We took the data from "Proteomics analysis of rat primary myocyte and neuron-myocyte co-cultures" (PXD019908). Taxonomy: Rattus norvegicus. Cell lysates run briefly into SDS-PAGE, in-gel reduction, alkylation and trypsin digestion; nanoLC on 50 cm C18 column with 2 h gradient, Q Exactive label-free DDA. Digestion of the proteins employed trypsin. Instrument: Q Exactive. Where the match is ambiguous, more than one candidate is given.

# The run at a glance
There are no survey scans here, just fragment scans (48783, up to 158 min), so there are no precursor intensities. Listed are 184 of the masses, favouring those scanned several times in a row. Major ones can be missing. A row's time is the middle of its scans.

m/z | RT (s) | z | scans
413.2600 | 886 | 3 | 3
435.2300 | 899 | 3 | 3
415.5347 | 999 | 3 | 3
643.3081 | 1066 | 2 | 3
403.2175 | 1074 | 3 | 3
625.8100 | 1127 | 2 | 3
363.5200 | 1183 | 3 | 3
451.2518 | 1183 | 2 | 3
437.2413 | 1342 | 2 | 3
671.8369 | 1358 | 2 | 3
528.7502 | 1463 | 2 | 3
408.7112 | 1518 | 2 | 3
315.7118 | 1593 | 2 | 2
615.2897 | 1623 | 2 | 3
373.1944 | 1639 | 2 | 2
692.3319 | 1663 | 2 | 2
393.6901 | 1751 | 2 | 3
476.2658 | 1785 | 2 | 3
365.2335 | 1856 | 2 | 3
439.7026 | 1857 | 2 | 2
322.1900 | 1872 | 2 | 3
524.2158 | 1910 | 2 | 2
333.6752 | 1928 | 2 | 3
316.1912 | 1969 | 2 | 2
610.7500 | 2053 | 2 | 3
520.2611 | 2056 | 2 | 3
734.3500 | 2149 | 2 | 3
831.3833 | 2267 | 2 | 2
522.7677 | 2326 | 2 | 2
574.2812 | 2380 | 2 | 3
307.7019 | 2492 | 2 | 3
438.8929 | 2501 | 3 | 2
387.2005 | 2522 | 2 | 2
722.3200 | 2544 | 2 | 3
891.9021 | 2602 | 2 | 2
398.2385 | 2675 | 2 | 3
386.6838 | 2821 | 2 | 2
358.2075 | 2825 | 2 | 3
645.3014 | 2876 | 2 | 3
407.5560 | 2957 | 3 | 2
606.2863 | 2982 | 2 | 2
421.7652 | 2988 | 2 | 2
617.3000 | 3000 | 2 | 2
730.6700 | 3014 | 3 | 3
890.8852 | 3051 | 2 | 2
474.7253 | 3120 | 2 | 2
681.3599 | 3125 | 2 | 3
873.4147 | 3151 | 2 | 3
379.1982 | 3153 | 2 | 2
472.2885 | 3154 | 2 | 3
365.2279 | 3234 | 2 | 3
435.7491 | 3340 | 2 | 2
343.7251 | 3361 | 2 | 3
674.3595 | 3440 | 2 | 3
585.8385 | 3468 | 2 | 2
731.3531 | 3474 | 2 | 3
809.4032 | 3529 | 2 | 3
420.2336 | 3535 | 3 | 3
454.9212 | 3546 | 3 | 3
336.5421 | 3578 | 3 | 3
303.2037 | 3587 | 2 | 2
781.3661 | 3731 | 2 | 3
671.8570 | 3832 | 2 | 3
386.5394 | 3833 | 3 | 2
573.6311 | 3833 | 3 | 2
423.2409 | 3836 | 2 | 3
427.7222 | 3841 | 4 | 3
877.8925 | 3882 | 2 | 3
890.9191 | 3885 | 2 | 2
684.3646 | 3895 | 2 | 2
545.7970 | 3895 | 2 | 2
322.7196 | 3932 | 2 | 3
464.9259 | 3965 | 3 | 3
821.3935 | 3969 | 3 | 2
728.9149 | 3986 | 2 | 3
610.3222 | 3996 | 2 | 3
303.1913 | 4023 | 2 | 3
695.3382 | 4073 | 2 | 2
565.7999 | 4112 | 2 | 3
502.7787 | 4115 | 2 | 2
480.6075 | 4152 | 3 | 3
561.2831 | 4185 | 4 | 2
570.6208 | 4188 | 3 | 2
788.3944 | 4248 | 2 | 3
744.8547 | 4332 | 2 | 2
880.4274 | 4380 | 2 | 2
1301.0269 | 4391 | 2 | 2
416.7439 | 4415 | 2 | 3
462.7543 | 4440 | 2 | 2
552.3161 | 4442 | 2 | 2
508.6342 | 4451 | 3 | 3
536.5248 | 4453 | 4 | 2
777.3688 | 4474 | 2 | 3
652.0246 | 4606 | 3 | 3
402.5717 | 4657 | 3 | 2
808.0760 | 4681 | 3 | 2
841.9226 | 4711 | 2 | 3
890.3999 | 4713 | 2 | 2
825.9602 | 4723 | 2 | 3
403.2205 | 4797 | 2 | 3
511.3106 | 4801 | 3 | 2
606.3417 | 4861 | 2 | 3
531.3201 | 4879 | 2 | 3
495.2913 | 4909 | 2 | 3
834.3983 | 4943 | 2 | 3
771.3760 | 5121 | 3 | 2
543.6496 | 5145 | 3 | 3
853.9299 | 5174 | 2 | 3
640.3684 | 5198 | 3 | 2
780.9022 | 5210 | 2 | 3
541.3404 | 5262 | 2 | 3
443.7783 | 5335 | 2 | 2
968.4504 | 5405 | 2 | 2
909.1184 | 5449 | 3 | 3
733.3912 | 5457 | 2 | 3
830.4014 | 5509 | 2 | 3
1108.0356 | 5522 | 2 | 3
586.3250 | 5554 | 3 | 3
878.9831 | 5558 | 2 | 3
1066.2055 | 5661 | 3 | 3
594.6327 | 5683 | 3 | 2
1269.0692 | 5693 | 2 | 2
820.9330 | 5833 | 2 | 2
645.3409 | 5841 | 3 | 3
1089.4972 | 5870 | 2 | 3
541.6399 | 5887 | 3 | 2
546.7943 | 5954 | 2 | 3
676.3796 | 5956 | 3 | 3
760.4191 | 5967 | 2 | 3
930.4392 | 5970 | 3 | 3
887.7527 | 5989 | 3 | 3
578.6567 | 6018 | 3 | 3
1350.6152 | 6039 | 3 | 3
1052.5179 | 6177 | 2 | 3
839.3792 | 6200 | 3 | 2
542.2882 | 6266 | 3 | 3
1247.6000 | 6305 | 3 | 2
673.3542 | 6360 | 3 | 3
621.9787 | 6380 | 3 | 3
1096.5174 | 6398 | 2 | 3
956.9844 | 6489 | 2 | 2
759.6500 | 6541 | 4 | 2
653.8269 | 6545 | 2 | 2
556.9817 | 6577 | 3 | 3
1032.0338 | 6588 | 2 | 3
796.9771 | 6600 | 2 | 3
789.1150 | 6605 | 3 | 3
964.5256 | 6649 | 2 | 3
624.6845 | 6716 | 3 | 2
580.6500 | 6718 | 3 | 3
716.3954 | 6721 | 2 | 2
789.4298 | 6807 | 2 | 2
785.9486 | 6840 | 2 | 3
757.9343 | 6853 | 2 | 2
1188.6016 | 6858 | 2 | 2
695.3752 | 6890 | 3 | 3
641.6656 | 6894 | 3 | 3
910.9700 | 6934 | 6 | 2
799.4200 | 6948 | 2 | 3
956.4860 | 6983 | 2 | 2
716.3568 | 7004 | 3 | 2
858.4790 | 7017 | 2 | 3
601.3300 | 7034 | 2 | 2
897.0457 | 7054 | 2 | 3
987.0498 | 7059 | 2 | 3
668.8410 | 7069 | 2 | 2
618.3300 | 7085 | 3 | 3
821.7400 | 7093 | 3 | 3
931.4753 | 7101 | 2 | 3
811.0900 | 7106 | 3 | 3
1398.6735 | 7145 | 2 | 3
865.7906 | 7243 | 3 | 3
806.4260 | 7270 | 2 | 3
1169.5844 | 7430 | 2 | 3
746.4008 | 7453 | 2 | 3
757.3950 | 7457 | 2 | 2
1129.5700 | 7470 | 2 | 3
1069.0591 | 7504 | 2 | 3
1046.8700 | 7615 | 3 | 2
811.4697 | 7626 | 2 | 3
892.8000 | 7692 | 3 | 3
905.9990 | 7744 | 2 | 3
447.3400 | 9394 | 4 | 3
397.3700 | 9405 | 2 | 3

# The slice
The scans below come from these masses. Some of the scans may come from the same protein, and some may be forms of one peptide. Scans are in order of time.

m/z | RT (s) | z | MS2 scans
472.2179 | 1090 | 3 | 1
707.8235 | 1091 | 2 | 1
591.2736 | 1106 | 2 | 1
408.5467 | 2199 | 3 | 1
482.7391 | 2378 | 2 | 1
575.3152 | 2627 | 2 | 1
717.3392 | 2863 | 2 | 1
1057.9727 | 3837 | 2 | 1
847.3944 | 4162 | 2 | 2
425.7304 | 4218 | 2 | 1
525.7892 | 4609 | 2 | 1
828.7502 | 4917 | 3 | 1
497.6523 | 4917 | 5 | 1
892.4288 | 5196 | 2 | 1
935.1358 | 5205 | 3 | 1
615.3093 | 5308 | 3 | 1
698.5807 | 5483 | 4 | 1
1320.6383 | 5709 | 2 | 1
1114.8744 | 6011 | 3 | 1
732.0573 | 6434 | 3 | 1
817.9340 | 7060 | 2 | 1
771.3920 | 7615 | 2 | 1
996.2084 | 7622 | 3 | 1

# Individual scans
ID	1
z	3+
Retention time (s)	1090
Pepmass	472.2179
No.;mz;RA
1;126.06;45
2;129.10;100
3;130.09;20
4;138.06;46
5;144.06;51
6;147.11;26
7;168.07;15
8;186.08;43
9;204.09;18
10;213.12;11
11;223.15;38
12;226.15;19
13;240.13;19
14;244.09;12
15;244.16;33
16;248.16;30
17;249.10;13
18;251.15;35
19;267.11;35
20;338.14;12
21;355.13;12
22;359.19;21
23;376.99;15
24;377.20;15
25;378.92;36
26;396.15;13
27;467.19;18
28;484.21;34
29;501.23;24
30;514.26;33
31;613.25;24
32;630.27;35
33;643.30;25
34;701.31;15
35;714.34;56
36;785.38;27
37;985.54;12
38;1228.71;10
Assignments: 147.11 (y1), 248.16 (y2), 377.20 (y3), 514.26 (y4), 643.30 (y5), 714.34 (y6), 785.38 (y7), 501.23 (b4), 630.27 (b5), 701.31 (b6), 129.10 (y1-H2O), 130.09 (y1-NH3), 240.13 (b2-H2O), 484.21 (b4-NH3), 613.25 (b5-NH3), 359.19 (a3), 338.14 (internal AEH), 396.15 (internal EHE), 467.19 (internal AEHE)
Likeliest peptide: KEENEAAEHETK
Estimated probability: 0.99
Source protein: Solute carrier family 43, member 3 (Slc43a3, A0ABK0LPJ3)

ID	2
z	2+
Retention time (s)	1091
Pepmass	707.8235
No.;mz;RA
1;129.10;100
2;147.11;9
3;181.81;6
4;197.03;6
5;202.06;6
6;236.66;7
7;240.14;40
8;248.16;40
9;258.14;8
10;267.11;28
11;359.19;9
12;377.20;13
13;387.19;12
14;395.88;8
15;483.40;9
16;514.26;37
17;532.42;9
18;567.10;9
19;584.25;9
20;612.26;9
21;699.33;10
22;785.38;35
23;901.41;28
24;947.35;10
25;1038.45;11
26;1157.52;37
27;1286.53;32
The same neutral mass as scan 1, at another charge and at about the same time. The peaks in common include that scan's y1, y2, y3, y4 and y7.
Assignments: 147.11 (y1), 248.16 (y2), 377.20 (y3), 514.26 (y4), 785.38 (y7), 1157.52 (y10), 1286.53 (y11), 258.14 (b2), 387.19 (b3), 901.41 (b8), 1038.45 (b9), 584.25 (b10++), 129.10 (y1-H2O), 240.14 (b2-H2O), 612.26 (b5-H2O), 359.19 (a3), 267.11 (internal EH)
Likeliest peptide: KEENEAAEHETK
Estimated probability: 0.99
Source protein: Solute carrier family 43, member 3 (Slc43a3, A0ABK0LPJ3)

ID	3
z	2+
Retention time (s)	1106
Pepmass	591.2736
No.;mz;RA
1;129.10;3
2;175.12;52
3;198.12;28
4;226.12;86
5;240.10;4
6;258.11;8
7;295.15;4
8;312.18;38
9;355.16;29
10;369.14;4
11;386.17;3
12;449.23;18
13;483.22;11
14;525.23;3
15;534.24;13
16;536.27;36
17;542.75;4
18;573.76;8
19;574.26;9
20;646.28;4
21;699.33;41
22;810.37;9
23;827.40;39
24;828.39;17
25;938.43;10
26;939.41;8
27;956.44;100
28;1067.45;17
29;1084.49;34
Assignments: 175.12 (y1), 312.18 (y2), 449.23 (y3), 536.27 (y4), 699.33 (y5), 827.40 (y6), 956.44 (y7), 1084.49 (y8), 542.75 (y8++), 226.12 (b2), 355.16 (b3), 483.22 (b4), 646.28 (b5), 295.15 (y2-NH3), 810.37 (y6-NH3), 938.43 (y7-H2O), 939.41 (y7-NH3), 1067.45 (y8-NH3), 534.24 (y8-NH3++), 198.12 (a2), 240.10 (internal QE-H2O), 258.11 (internal QE), 386.17 (internal QEQ)
Likeliest peptide: PQEQYSHHR
Estimated probability: 0.99
Source protein: Sarcoglycan, delta (Sgcd, A0ABK0LRK7)

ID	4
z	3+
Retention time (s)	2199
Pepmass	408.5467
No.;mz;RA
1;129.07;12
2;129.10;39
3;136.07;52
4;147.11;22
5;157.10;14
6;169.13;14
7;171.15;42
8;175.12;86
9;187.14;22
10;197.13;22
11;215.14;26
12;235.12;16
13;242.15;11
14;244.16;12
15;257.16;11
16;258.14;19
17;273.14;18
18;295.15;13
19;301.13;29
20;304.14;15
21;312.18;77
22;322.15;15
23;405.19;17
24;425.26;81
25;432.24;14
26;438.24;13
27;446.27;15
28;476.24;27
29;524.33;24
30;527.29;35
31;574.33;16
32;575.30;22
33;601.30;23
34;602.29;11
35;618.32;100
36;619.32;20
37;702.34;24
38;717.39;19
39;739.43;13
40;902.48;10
Assignments: 175.12 (y1), 312.18 (y2), 425.26 (y3), 524.33 (y4), 739.43 (y6), 902.48 (y7), 322.15 (b3), 295.15 (y2-NH3), 304.14 (b3-H2O), 157.10 (a2), 136.07 (immonium Y)
Likeliest peptide: SPHYSQVIHR
Estimated probability: 0.99
Source protein: Methanethiol oxidase (Selenbp1, Q8VIF7)

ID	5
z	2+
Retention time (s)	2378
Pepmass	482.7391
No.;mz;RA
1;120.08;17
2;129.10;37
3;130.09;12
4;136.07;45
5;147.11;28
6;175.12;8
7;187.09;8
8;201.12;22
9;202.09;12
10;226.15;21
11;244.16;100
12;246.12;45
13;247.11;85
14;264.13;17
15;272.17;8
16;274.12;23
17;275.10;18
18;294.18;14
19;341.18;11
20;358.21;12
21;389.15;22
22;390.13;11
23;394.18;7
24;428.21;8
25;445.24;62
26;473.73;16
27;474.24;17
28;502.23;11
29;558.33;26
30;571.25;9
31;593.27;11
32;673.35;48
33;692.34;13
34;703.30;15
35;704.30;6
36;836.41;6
Assignments: 147.11 (y1), 244.16 (y2), 358.21 (y3), 445.24 (y4), 558.33 (y5), 673.35 (y6), 836.41 (y7), 129.10 (y1-H2O), 130.09 (y1-NH3), 226.15 (y2-H2O), 341.18 (y3-NH3), 428.21 (y4-NH3), 274.12 (b2-H2O), 275.10 (b2-NH3), 389.15 (b3-H2O), 390.13 (b3-NH3), 502.23 (b4-H2O), 703.30 (b6-H2O), 704.30 (b6-NH3), 264.13 (a2), 473.73 (parent-H2O++), 201.12 (internal IS), 136.07 (immonium Y)
Likeliest peptide: QYDISNPK
Estimated probability: 0.99
Source protein: Methanethiol oxidase (Selenbp1, Q8VIF7)

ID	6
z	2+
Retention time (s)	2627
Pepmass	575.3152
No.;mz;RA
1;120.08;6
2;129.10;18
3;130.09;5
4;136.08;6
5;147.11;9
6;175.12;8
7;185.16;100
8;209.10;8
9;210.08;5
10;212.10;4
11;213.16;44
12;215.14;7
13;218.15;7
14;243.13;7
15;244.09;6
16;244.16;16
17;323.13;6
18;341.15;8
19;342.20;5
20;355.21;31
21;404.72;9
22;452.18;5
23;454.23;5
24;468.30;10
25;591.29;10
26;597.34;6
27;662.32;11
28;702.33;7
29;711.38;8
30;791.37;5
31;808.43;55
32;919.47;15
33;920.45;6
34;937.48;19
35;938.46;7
Assignments: 147.11 (y1), 218.15 (y2), 355.21 (y3), 468.30 (y4), 597.34 (y5), 711.38 (y6), 808.43 (y7), 404.72 (y7++), 937.48 (y8), 213.16 (b2), 342.20 (b3), 129.10 (y1-H2O), 130.09 (y1-NH3), 919.47 (y8-H2O), 920.45 (y8-NH3), 185.16 (a2), 209.10 (internal HA), 212.10 (internal PN), 215.14 (internal IE-CO), 243.13 (internal IE), 244.09 (internal NE), 323.13 (internal EPN-H2O), 341.15 (internal EPN), 454.23 (internal IEPN), 591.29 (internal PNEIH), 662.32 (internal PNEIHA)
Likeliest peptide: VIEPNEIHAK
Estimated probability: 0.99
Source protein: Methanethiol oxidase (Selenbp1, Q8VIF7)

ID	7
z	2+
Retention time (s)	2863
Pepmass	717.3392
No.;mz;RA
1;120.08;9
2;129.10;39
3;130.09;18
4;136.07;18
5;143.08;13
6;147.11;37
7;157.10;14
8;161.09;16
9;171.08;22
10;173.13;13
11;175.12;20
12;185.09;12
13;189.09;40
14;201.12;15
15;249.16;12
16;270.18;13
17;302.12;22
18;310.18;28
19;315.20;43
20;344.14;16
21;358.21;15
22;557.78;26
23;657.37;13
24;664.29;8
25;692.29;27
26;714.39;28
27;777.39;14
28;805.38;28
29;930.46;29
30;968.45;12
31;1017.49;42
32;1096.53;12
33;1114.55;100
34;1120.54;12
Assignments: 147.11 (y1), 310.18 (y2), 657.37 (y5), 714.39 (y6), 930.46 (y8), 1017.49 (y9), 1114.55 (y10), 557.78 (y10++), 189.09 (b2), 129.10 (y1-H2O), 130.09 (y1-NH3), 1096.53 (y10-H2O), 171.08 (b2-H2O), 302.12 (b3-H2O), 161.09 (a2), 136.07 (immonium Y)
Likeliest peptide: STMPSSEGPHIYK
Estimated probability: 0.99
Source protein: Sarcoglycan, delta (Sgcd, A0ABK0LRK7)

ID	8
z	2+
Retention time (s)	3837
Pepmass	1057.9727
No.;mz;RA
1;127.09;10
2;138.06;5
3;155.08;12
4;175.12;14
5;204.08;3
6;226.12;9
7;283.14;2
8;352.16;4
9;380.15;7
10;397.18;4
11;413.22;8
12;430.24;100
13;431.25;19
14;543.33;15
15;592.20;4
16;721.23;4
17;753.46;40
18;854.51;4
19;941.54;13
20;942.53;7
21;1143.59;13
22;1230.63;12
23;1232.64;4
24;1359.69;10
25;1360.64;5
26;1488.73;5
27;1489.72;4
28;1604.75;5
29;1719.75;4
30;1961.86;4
Assignments: 175.12 (y1), 430.24 (y4), 543.33 (y5), 753.46 (y7), 854.51 (y8), 941.54 (y9), 1143.59 (y11), 1230.63 (y12), 1359.69 (y13), 1488.73 (y14), 155.08 (b2), 226.12 (b3), 283.14 (b4), 397.18 (b5), 413.22 (y4-NH3), 380.15 (b5-NH3), 127.09 (a2)
Likeliest peptide: GPAGNDDEESSDSTPLLPSAR
Estimated probability: 0.99
Source protein: Sialin (Slc17a5, Q5Q0U0)

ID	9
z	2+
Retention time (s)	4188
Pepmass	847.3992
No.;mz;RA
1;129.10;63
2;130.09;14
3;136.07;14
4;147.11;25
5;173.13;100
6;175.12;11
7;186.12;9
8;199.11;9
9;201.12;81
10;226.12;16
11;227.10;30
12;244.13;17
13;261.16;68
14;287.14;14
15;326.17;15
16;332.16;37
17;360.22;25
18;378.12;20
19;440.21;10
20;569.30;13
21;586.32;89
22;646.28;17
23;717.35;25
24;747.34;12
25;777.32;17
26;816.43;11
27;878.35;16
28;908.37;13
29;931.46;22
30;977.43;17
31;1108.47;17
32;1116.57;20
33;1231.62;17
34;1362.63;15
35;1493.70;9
Assignments: 147.11 (y1), 261.16 (y2), 360.22 (y3), 586.32 (y5), 717.35 (y6), 816.43 (y7), 931.46 (y8), 1116.57 (y10), 1231.62 (y11), 1362.63 (y12), 1493.70 (y13), 747.34 (y13++), 201.12 (b2), 332.16 (b3), 977.43 (b9), 1108.47 (b10), 129.10 (y1-H2O), 130.09 (y1-NH3), 244.13 (y2-NH3), 569.30 (y5-NH3), 173.13 (a2), 186.12 (internal GK), 199.11 (internal PE-CO), 227.10 (internal PE), 326.17 (internal PEV), 378.12 (internal MMD), 440.21 (internal PEVN)
Likeliest peptide: SIMMDGKDVMPEVNK
Estimated probability: 0.99
Source protein: Glucose-6-phosphate isomerase (Gpi, Q6P6V0)

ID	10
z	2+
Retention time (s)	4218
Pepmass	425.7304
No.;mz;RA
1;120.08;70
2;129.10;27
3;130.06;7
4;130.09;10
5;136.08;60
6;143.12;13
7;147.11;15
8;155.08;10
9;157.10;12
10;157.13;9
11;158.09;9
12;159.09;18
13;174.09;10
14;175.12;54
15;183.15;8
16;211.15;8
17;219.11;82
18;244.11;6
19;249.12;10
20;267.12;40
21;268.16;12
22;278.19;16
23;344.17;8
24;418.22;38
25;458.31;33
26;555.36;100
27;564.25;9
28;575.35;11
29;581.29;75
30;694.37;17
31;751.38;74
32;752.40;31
Assignments: 175.12 (y1), 418.22 (y3), 581.29 (y4), 694.37 (y5), 751.38 (y6), 157.10 (b2), 158.09 (y1-NH3), 344.17 (y2-NH3), 564.25 (y4-NH3), 129.10 (a2), 136.08 (immonium Y), 159.09 (immonium W)
Likeliest peptide: VGIYGWR
Estimated probability: 0.99
Source protein: Sarcoglycan, delta (Sgcd, A0ABK0LRK7)

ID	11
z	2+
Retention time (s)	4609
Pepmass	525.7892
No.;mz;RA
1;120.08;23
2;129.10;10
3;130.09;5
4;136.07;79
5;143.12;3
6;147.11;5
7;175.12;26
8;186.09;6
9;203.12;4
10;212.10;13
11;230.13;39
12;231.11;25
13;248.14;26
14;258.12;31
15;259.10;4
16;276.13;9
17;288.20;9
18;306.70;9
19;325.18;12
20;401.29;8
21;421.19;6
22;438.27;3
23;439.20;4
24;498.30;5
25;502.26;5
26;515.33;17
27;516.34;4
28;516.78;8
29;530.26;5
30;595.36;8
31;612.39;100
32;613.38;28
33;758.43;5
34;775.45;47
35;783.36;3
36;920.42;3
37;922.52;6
Assignments: 175.12 (y1), 288.20 (y2), 401.29 (y3), 515.33 (y4), 612.39 (y5), 306.70 (y5++), 775.45 (y6), 922.52 (y7), 276.13 (b2), 439.20 (b3), 498.30 (y4-NH3), 595.36 (y5-NH3), 758.43 (y6-NH3), 258.12 (b2-H2O), 259.10 (b2-NH3), 421.19 (b3-H2O), 248.14 (a2), 516.78 (parent-H2O++), 212.10 (internal PN), 438.27 (internal PNLI), 120.08 (immonium F), 136.07 (immonium Y)
Likeliest peptide: QFYPNLIR
Estimated probability: 0.99
Source protein: Methanethiol oxidase (Selenbp1, Q8VIF7)

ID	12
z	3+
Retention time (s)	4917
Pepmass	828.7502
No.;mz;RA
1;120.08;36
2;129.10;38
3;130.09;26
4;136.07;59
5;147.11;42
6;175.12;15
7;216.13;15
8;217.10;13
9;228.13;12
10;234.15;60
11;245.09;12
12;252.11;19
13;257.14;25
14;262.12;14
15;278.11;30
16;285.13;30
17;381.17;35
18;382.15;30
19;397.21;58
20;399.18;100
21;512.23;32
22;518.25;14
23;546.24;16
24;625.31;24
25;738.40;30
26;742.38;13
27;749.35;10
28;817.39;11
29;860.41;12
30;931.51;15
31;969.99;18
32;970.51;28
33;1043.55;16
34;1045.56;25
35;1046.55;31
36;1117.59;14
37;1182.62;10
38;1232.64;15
Assignments: 147.11 (y1), 234.15 (y2), 397.21 (y3), 512.23 (y4), 625.31 (y5), 738.40 (y6), 1045.56 (y9), 1182.62 (y10), 969.99 (y17++), 1043.55 (y18++), 262.12 (b2), 399.18 (b3), 546.24 (b4), 860.41 (b7), 817.39 (b14++), 129.10 (y1-H2O), 130.09 (y1-NH3), 216.13 (y2-H2O), 245.09 (b2-NH3), 381.17 (b3-H2O), 382.15 (b3-NH3), 518.25 (a4), 228.13 (internal LN), 252.11 (internal NH), 257.14 (internal HF-CO), 285.13 (internal HF), 120.08 (immonium F), 136.07 (immonium Y), 1046.55 (y9 isotope)
Likeliest peptide: FNHFSLNLNTNHGHILLDYSK
Estimated probability: 0.99
Source protein: Glucose-6-phosphate isomerase (Gpi, Q6P6V0)

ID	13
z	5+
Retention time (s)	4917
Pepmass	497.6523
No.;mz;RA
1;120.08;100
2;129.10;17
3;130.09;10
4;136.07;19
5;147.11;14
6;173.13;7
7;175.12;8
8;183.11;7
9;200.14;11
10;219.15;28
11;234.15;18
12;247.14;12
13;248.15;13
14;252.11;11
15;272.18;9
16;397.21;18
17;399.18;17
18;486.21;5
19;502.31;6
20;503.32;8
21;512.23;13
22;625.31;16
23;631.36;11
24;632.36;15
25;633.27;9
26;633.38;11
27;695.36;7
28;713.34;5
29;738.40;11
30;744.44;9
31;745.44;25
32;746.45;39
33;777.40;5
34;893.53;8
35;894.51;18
The same neutral mass as scan 12, in a different charge state and at about the same time. The peaks in common include that scan's b3, y1, y2, y3, y4, y5 and y6.
Assignments: 147.11 (y1), 234.15 (y2), 397.21 (y3), 512.23 (y4), 625.31 (y5), 738.40 (y6), 399.18 (b3), 633.27 (b5), 129.10 (y1-H2O), 130.09 (y1-NH3), 252.11 (internal NH), 486.21 (internal NHFS), 120.08 (immonium F), 136.07 (immonium Y)
Likeliest peptide: FNHFSLNLNTNHGHILLDYSK
Estimated probability: 0.90
Source protein: Glucose-6-phosphate isomerase (Gpi, Q6P6V0)

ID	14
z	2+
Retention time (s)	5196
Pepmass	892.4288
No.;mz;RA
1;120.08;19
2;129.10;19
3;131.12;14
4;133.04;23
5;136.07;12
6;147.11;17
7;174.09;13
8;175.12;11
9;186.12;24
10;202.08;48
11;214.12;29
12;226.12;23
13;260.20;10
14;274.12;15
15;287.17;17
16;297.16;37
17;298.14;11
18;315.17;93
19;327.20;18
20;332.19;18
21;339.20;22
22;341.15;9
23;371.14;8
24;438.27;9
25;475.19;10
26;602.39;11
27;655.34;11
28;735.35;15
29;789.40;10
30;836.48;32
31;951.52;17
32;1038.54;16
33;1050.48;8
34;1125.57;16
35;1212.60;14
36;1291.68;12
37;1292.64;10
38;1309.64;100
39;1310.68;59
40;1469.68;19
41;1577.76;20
Assignments: 147.11 (y1), 260.20 (y2), 602.39 (y5), 836.48 (y7), 951.52 (y8), 1038.54 (y9), 1125.57 (y10), 1212.60 (y11), 1309.64 (y12), 655.34 (y12++), 1469.68 (y13), 735.35 (y13++), 202.08 (b2), 315.17 (b3), 475.19 (b4), 129.10 (y1-H2O), 1291.68 (y12-H2O), 1292.64 (y12-NH3), 297.16 (b3-H2O), 298.14 (b3-NH3), 174.09 (a2), 287.17 (a3), 274.12 (internal LC[Carbamidomethyl]), 120.08 (immonium F), 133.04 (immonium C(cam))
Likeliest peptide: NSLC[Carbamidomethyl]PSSSN[Deamidated]SFTQLLK
Estimated probability: 0.99
Source protein: 26 kDa cell surface protein TAPA-1 (rCG_47614, A6HYA2)

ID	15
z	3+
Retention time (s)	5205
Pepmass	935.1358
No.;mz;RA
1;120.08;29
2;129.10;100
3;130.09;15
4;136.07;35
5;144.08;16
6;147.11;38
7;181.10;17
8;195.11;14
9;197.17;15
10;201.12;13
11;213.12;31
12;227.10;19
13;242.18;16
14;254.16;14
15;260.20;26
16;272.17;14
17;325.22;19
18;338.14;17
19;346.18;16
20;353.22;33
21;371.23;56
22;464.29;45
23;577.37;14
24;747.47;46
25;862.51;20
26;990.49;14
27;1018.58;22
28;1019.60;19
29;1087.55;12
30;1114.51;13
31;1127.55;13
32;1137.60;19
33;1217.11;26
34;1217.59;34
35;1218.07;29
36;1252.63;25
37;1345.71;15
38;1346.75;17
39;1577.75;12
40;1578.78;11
Assignments: 147.11 (y1), 260.20 (y2), 464.29 (y4), 577.37 (y5), 747.47 (y7), 862.51 (y8), 1137.60 (y11), 1252.63 (y12), 1577.75 (y15), 1217.11 (y24++), 242.18 (b2), 371.23 (b3), 1127.55 (b11), 129.10 (y1-H2O), 130.09 (y1-NH3), 353.22 (b3-H2O), 201.12 (internal VT), 227.10 (internal EP), 120.08 (immonium F)
Likeliest peptide: KIEPELDGSSAVTSHDSSTN[Deamidated]GLIGFIK
Estimated probability: 0.90
Source protein: Glucose-6-phosphate isomerase (Gpi, Q6P6V0)

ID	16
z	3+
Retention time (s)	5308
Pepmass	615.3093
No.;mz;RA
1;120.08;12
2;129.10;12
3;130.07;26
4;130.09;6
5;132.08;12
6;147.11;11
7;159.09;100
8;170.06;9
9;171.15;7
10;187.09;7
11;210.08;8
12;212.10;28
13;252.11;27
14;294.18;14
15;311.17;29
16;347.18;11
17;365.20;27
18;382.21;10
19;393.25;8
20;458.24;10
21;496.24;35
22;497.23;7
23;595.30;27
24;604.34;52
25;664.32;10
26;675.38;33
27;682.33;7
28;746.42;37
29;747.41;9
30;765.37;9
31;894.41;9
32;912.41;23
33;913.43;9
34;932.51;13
Assignments: 147.11 (y1), 294.18 (y2), 393.25 (y3), 604.34 (y5), 675.38 (y6), 746.42 (y7), 932.51 (y8), 252.11 (b2), 365.20 (b3), 496.24 (b4), 595.30 (b5), 682.33 (b6), 912.41 (b8), 129.10 (y1-H2O), 130.09 (y1-NH3), 458.24 (y8-NH3++), 347.18 (b3-H2O), 664.32 (b6-H2O), 765.37 (b7-H2O), 894.41 (b8-H2O), 212.10 (internal PN), 311.17 (internal PNV), 382.21 (internal APNV), 120.08 (immonium F), 159.09 (immonium W)
Likeliest peptide: HNIMVSTEWAAPNVFK
Estimated probability: 0.99
Source protein: Methanethiol oxidase (Selenbp1, Q8VIF7)

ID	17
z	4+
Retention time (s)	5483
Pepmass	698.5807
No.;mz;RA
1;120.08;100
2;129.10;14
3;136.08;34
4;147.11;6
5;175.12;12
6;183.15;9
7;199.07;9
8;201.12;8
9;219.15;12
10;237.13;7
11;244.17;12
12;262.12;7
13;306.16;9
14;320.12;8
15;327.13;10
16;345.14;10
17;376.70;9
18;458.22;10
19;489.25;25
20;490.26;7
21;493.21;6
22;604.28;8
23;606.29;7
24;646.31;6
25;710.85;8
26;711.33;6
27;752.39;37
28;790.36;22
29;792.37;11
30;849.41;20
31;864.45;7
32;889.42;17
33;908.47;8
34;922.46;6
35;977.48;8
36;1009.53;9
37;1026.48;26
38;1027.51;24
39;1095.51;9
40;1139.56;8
Assignments: 175.12 (y1), 489.25 (y3), 604.28 (y4), 790.36 (y5), 889.42 (y6), 1026.48 (y7), 1139.56 (y8), 710.85 (y11++), 792.37 (y12++), 977.48 (y16++), 320.12 (b3), 237.13 (internal HV), 262.12 (internal FN), 306.16 (internal PAH), 120.08 (immonium F), 136.08 (immonium Y)
Likeliest peptide: DGFNPAHVEAGLYGSHIHVWDWQR
Estimated probability: 0.90
Source protein: Methanethiol oxidase (Selenbp1, Q8VIF7)

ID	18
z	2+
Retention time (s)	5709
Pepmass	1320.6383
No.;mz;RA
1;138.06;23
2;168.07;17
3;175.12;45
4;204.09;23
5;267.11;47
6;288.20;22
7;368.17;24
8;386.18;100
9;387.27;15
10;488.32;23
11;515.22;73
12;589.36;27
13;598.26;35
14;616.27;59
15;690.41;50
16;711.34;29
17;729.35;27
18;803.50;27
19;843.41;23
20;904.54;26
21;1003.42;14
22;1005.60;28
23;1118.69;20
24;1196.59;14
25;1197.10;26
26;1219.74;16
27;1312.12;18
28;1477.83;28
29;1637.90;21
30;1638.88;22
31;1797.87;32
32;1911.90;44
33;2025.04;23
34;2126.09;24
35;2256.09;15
Assignments: 175.12 (y1), 288.20 (y2), 387.27 (y3), 488.32 (y4), 589.36 (y5), 690.41 (y6), 803.50 (y7), 904.54 (y8), 1005.60 (y9), 1118.69 (y10), 1219.74 (y11), 1477.83 (y14), 1797.87 (y16), 1911.90 (y17), 2025.04 (y18), 2126.09 (y19), 1196.59 (y21++), 386.18 (b3), 515.22 (b4), 616.27 (b5), 729.35 (b6), 843.41 (b7), 1003.42 (b8), 368.17 (b3-H2O), 598.26 (b5-H2O), 711.34 (b6-H2O), 1312.12 (parent-NH3++), 267.11 (internal HE), 1197.10 (y21++ isotope)
Likeliest peptide: TFHETLNC[Carbamidomethyl]C[Carbamidomethyl]GSNTLTTLTTTVLR
Estimated probability: 0.99
Source protein: 26 kDa cell surface protein TAPA-1 (rCG_47614, A6HYA2)

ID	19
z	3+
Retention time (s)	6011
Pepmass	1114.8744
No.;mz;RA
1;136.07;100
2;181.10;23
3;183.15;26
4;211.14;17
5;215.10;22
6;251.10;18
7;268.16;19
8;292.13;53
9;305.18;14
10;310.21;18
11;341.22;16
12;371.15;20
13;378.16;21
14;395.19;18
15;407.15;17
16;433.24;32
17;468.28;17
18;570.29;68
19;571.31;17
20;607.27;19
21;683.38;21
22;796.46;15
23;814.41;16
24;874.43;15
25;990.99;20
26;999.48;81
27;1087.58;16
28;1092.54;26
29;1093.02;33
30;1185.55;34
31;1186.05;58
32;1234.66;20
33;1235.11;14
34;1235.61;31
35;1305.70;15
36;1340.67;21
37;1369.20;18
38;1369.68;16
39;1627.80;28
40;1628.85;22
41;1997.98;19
Assignments: 305.18 (y3), 433.24 (y4), 570.29 (y5), 683.38 (y6), 796.46 (y7), 1087.58 (y9), 1234.66 (y10), 1305.70 (y11), 1627.80 (y14), 814.41 (y14++), 1997.98 (y18), 999.48 (y18++), 1092.54 (y20++), 1185.55 (y21++), 1235.11 (y22++), 215.10 (b2), 378.16 (b3), 607.27 (b5), 874.43 (b8), 990.99 (y18-NH3++), 183.15 (internal PI-CO), 211.14 (internal PI), 268.16 (internal GPI), 292.13 (internal YQ), 310.21 (internal PIV), 371.15 (internal PGTN[Deamidated]), 407.15 (internal DYQ), 136.07 (immonium Y), 1186.05 (y21++ isotope), 1235.61 (y22++ isotope)
Likeliest peptide: VDYQTGPIVWGEPGTN[Deamidated]GQHAFYQLIHQGTK
Estimated probability: 0.95
Source protein: Glucose-6-phosphate isomerase (Gpi, Q6P6V0)

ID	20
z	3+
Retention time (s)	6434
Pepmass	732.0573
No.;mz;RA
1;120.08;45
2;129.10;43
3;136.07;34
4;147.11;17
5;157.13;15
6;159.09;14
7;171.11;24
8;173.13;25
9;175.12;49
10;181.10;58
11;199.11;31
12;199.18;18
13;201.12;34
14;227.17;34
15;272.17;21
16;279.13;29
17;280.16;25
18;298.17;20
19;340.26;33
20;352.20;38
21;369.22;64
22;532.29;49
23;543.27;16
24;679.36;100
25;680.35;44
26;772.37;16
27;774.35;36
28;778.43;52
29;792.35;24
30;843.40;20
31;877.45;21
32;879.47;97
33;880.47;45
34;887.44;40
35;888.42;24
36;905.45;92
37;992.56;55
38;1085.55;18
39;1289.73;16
Assignments: 175.12 (y1), 272.17 (y2), 369.22 (y3), 532.29 (y4), 679.36 (y5), 778.43 (y6), 879.47 (y7), 992.56 (y8), 1289.73 (y11), 905.45 (b10), 352.20 (y3-NH3), 774.35 (b9-H2O), 887.44 (b10-H2O), 1085.55 (b12-H2O), 543.27 (b12-H2O++), 877.45 (a10), 171.11 (internal PT-CO), 173.13 (internal SL-CO), 181.10 (internal PT-H2O), 199.11 (internal PT), 201.12 (internal SL), 120.08 (immonium F), 136.07 (immonium Y)
Likeliest peptide: AGPHTSGPSLPTVLTVFYPPR
Estimated probability: 0.99
Source protein: Sialic acid binding Ig like lectin 1 (Siglec1, A0ABK0M248)

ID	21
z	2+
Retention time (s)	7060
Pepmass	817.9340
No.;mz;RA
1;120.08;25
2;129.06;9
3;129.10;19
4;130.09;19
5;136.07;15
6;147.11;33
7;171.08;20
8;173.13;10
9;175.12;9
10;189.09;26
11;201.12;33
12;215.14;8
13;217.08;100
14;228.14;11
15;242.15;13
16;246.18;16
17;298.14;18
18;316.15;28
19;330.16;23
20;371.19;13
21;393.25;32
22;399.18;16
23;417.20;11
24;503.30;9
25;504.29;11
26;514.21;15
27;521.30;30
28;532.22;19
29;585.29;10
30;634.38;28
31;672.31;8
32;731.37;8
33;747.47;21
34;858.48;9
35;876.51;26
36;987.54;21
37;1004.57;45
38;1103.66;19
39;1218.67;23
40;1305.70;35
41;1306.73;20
Assignments: 147.11 (y1), 246.18 (y2), 393.25 (y3), 521.30 (y4), 634.38 (y5), 747.47 (y6), 876.51 (y7), 1004.57 (y8), 1103.66 (y9), 1218.67 (y10), 1305.70 (y11), 217.08 (b2), 330.16 (b3), 417.20 (b4), 532.22 (b5), 129.10 (y1-H2O), 130.09 (y1-NH3), 503.30 (y4-H2O), 987.54 (y8-NH3), 399.18 (b4-H2O), 514.21 (b5-H2O), 189.09 (a2), 173.13 (internal LS-CO), 201.12 (internal LS), 242.15 (internal LQ), 120.08 (immonium F)
Likeliest peptide: TDLSDVQELLQFVK
Estimated probability: 0.99
Source protein: Protein O-glucosyltransferase 1 (Poglut1, G3V9D0)

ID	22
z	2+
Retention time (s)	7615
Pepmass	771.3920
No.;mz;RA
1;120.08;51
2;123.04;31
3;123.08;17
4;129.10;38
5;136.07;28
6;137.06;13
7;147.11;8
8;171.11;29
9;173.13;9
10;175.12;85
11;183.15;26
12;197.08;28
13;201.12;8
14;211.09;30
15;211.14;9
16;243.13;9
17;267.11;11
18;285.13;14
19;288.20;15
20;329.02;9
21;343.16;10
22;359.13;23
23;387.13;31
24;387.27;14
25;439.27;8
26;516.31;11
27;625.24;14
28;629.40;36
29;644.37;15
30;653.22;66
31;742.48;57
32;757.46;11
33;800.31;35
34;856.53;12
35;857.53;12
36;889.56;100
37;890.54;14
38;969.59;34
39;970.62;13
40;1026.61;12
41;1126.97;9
Assignments: 175.12 (y1), 288.20 (y2), 387.27 (y3), 516.31 (y4), 629.40 (y5), 742.48 (y6), 889.56 (y7), 1026.61 (y8), 387.13 (b4), 653.22 (b6), 800.31 (b7), 625.24 (a6), 243.13 (internal LE), 267.11 (internal EH), 285.13 (internal HF), 120.08 (immonium F)
Likeliest peptide: C[Pyro-carbamidomethyl]SGVEHFILEVIR
Estimated probability: 0.70
Source protein: Protein O-glucosyltransferase 1 (Poglut1, G3V9D0), if the peptide is right

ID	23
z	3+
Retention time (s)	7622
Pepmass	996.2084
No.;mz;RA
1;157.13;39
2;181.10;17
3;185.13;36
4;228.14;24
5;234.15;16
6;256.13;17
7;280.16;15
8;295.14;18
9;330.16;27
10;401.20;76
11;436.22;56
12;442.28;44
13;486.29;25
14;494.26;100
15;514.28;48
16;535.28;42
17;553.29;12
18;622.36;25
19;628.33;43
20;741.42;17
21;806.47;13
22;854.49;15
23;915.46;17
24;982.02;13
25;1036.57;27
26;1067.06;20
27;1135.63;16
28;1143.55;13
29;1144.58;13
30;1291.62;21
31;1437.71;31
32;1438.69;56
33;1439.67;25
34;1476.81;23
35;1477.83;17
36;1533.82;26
Assignments: 234.15 (y2), 494.26 (y4), 622.36 (y5), 806.47 (y7), 1036.57 (y9), 1135.63 (y10), 1476.81 (y13), 1533.82 (y14), 982.02 (y19++), 1067.06 (y21++), 185.13 (b2), 401.20 (b4), 514.28 (b5), 741.42 (b7), 854.49 (b8), 157.13 (a2), 486.29 (a5), 228.14 (internal IN), 330.16 (internal ITD)
Likeliest peptide: AITDIINIGIGGSDLGPLMVTEALKPYSK
Estimated probability: 0.99
Source protein: Glucose-6-phosphate isomerase (Gpi, Q6P6V0)

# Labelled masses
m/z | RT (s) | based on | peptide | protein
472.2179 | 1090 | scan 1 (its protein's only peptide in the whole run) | KEENEAAEHETK | Slc43a3 (rests on one peptide)
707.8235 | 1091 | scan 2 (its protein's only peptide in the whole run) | KEENEAAEHETK | Slc43a3 (rests on one peptide)
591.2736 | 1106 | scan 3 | PQEQYSHHR | Sgcd
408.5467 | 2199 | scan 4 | SPHYSQVIHR | Selenbp1
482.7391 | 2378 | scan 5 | QYDISNPK | Selenbp1
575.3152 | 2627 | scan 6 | VIEPNEIHAK | Selenbp1
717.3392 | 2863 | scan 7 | STMPSSEGPHIYK | Sgcd
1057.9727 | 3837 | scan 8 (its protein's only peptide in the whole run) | GPAGNDDEESSDSTPLLPSAR | Slc17a5 (rests on one peptide)
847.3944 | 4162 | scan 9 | SIMMDGKDVMPEVNK | Gpi
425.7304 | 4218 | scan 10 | VGIYGWR | Sgcd
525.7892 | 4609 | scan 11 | QFYPNLIR | Selenbp1
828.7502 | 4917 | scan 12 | FNHFSLNLNTNHGHILLDYSK | Gpi
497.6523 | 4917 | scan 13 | FNHFSLNLNTNHGHILLDYSK | Gpi
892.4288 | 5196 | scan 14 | NSLC[Carbamidomethyl]PSSSN[Deamidated]SFTQLLK | 26 kDa cell surface protein TAPA-1 (A6HYA2)
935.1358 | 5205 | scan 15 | KIEPELDGSSAVTSHDSSTN[Deamidated]GLIGFIK | Gpi
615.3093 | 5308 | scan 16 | HNIMVSTEWAAPNVFK | Selenbp1
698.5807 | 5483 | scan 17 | DGFNPAHVEAGLYGSHIHVWDWQR | Selenbp1
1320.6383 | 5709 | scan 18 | TFHETLNC[Carbamidomethyl]C[Carbamidomethyl]GSNTLTTLTTTVLR | 26 kDa cell surface protein TAPA-1 (A6HYA2)
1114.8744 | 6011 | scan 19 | VDYQTGPIVWGEPGTN[Deamidated]GQHAFYQLIHQGTK | Gpi
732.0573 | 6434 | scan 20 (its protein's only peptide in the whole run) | AGPHTSGPSLPTVLTVFYPPR | Siglec1 (rests on one peptide)
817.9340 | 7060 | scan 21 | TDLSDVQELLQFVK | Poglut1
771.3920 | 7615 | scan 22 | C[Pyro-carbamidomethyl]SGVEHFILEVIR (uncertain) | Poglut1, if the peptide is right
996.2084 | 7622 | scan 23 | AITDIINIGIGGSDLGPLMVTEALKPYSK | Gpi

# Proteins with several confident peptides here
- Scans 3, 7 and 10: 3 peptides of Sarcoglycan, delta (Sgcd, A0ABK0LRK7). These scans cover residues 31-59 of its 318 residues.
- Scans 4, 5, 6, 11, 16 and 17: 6 peptides of Methanethiol oxidase (Selenbp1, Q8VIF7). These scans cover residues 53-62, 121-130, 196-235, 334-341 and 412-419 of its 472 residues.
- Scans 9, 12, 13, 15, 19 and 23: 5 peptides of Glucose-6-phosphate isomerase (Gpi, Q6P6V0). These scans cover residues 37-57, 110-124, 148-176, 371-400 and 524-550 of its 558 residues.
- Scans 14 and 18: 2 peptides of 26 kDa cell surface protein TAPA-1 (rCG_47614, A6HYA2). These scans cover residues 78-116 of its 165 residues.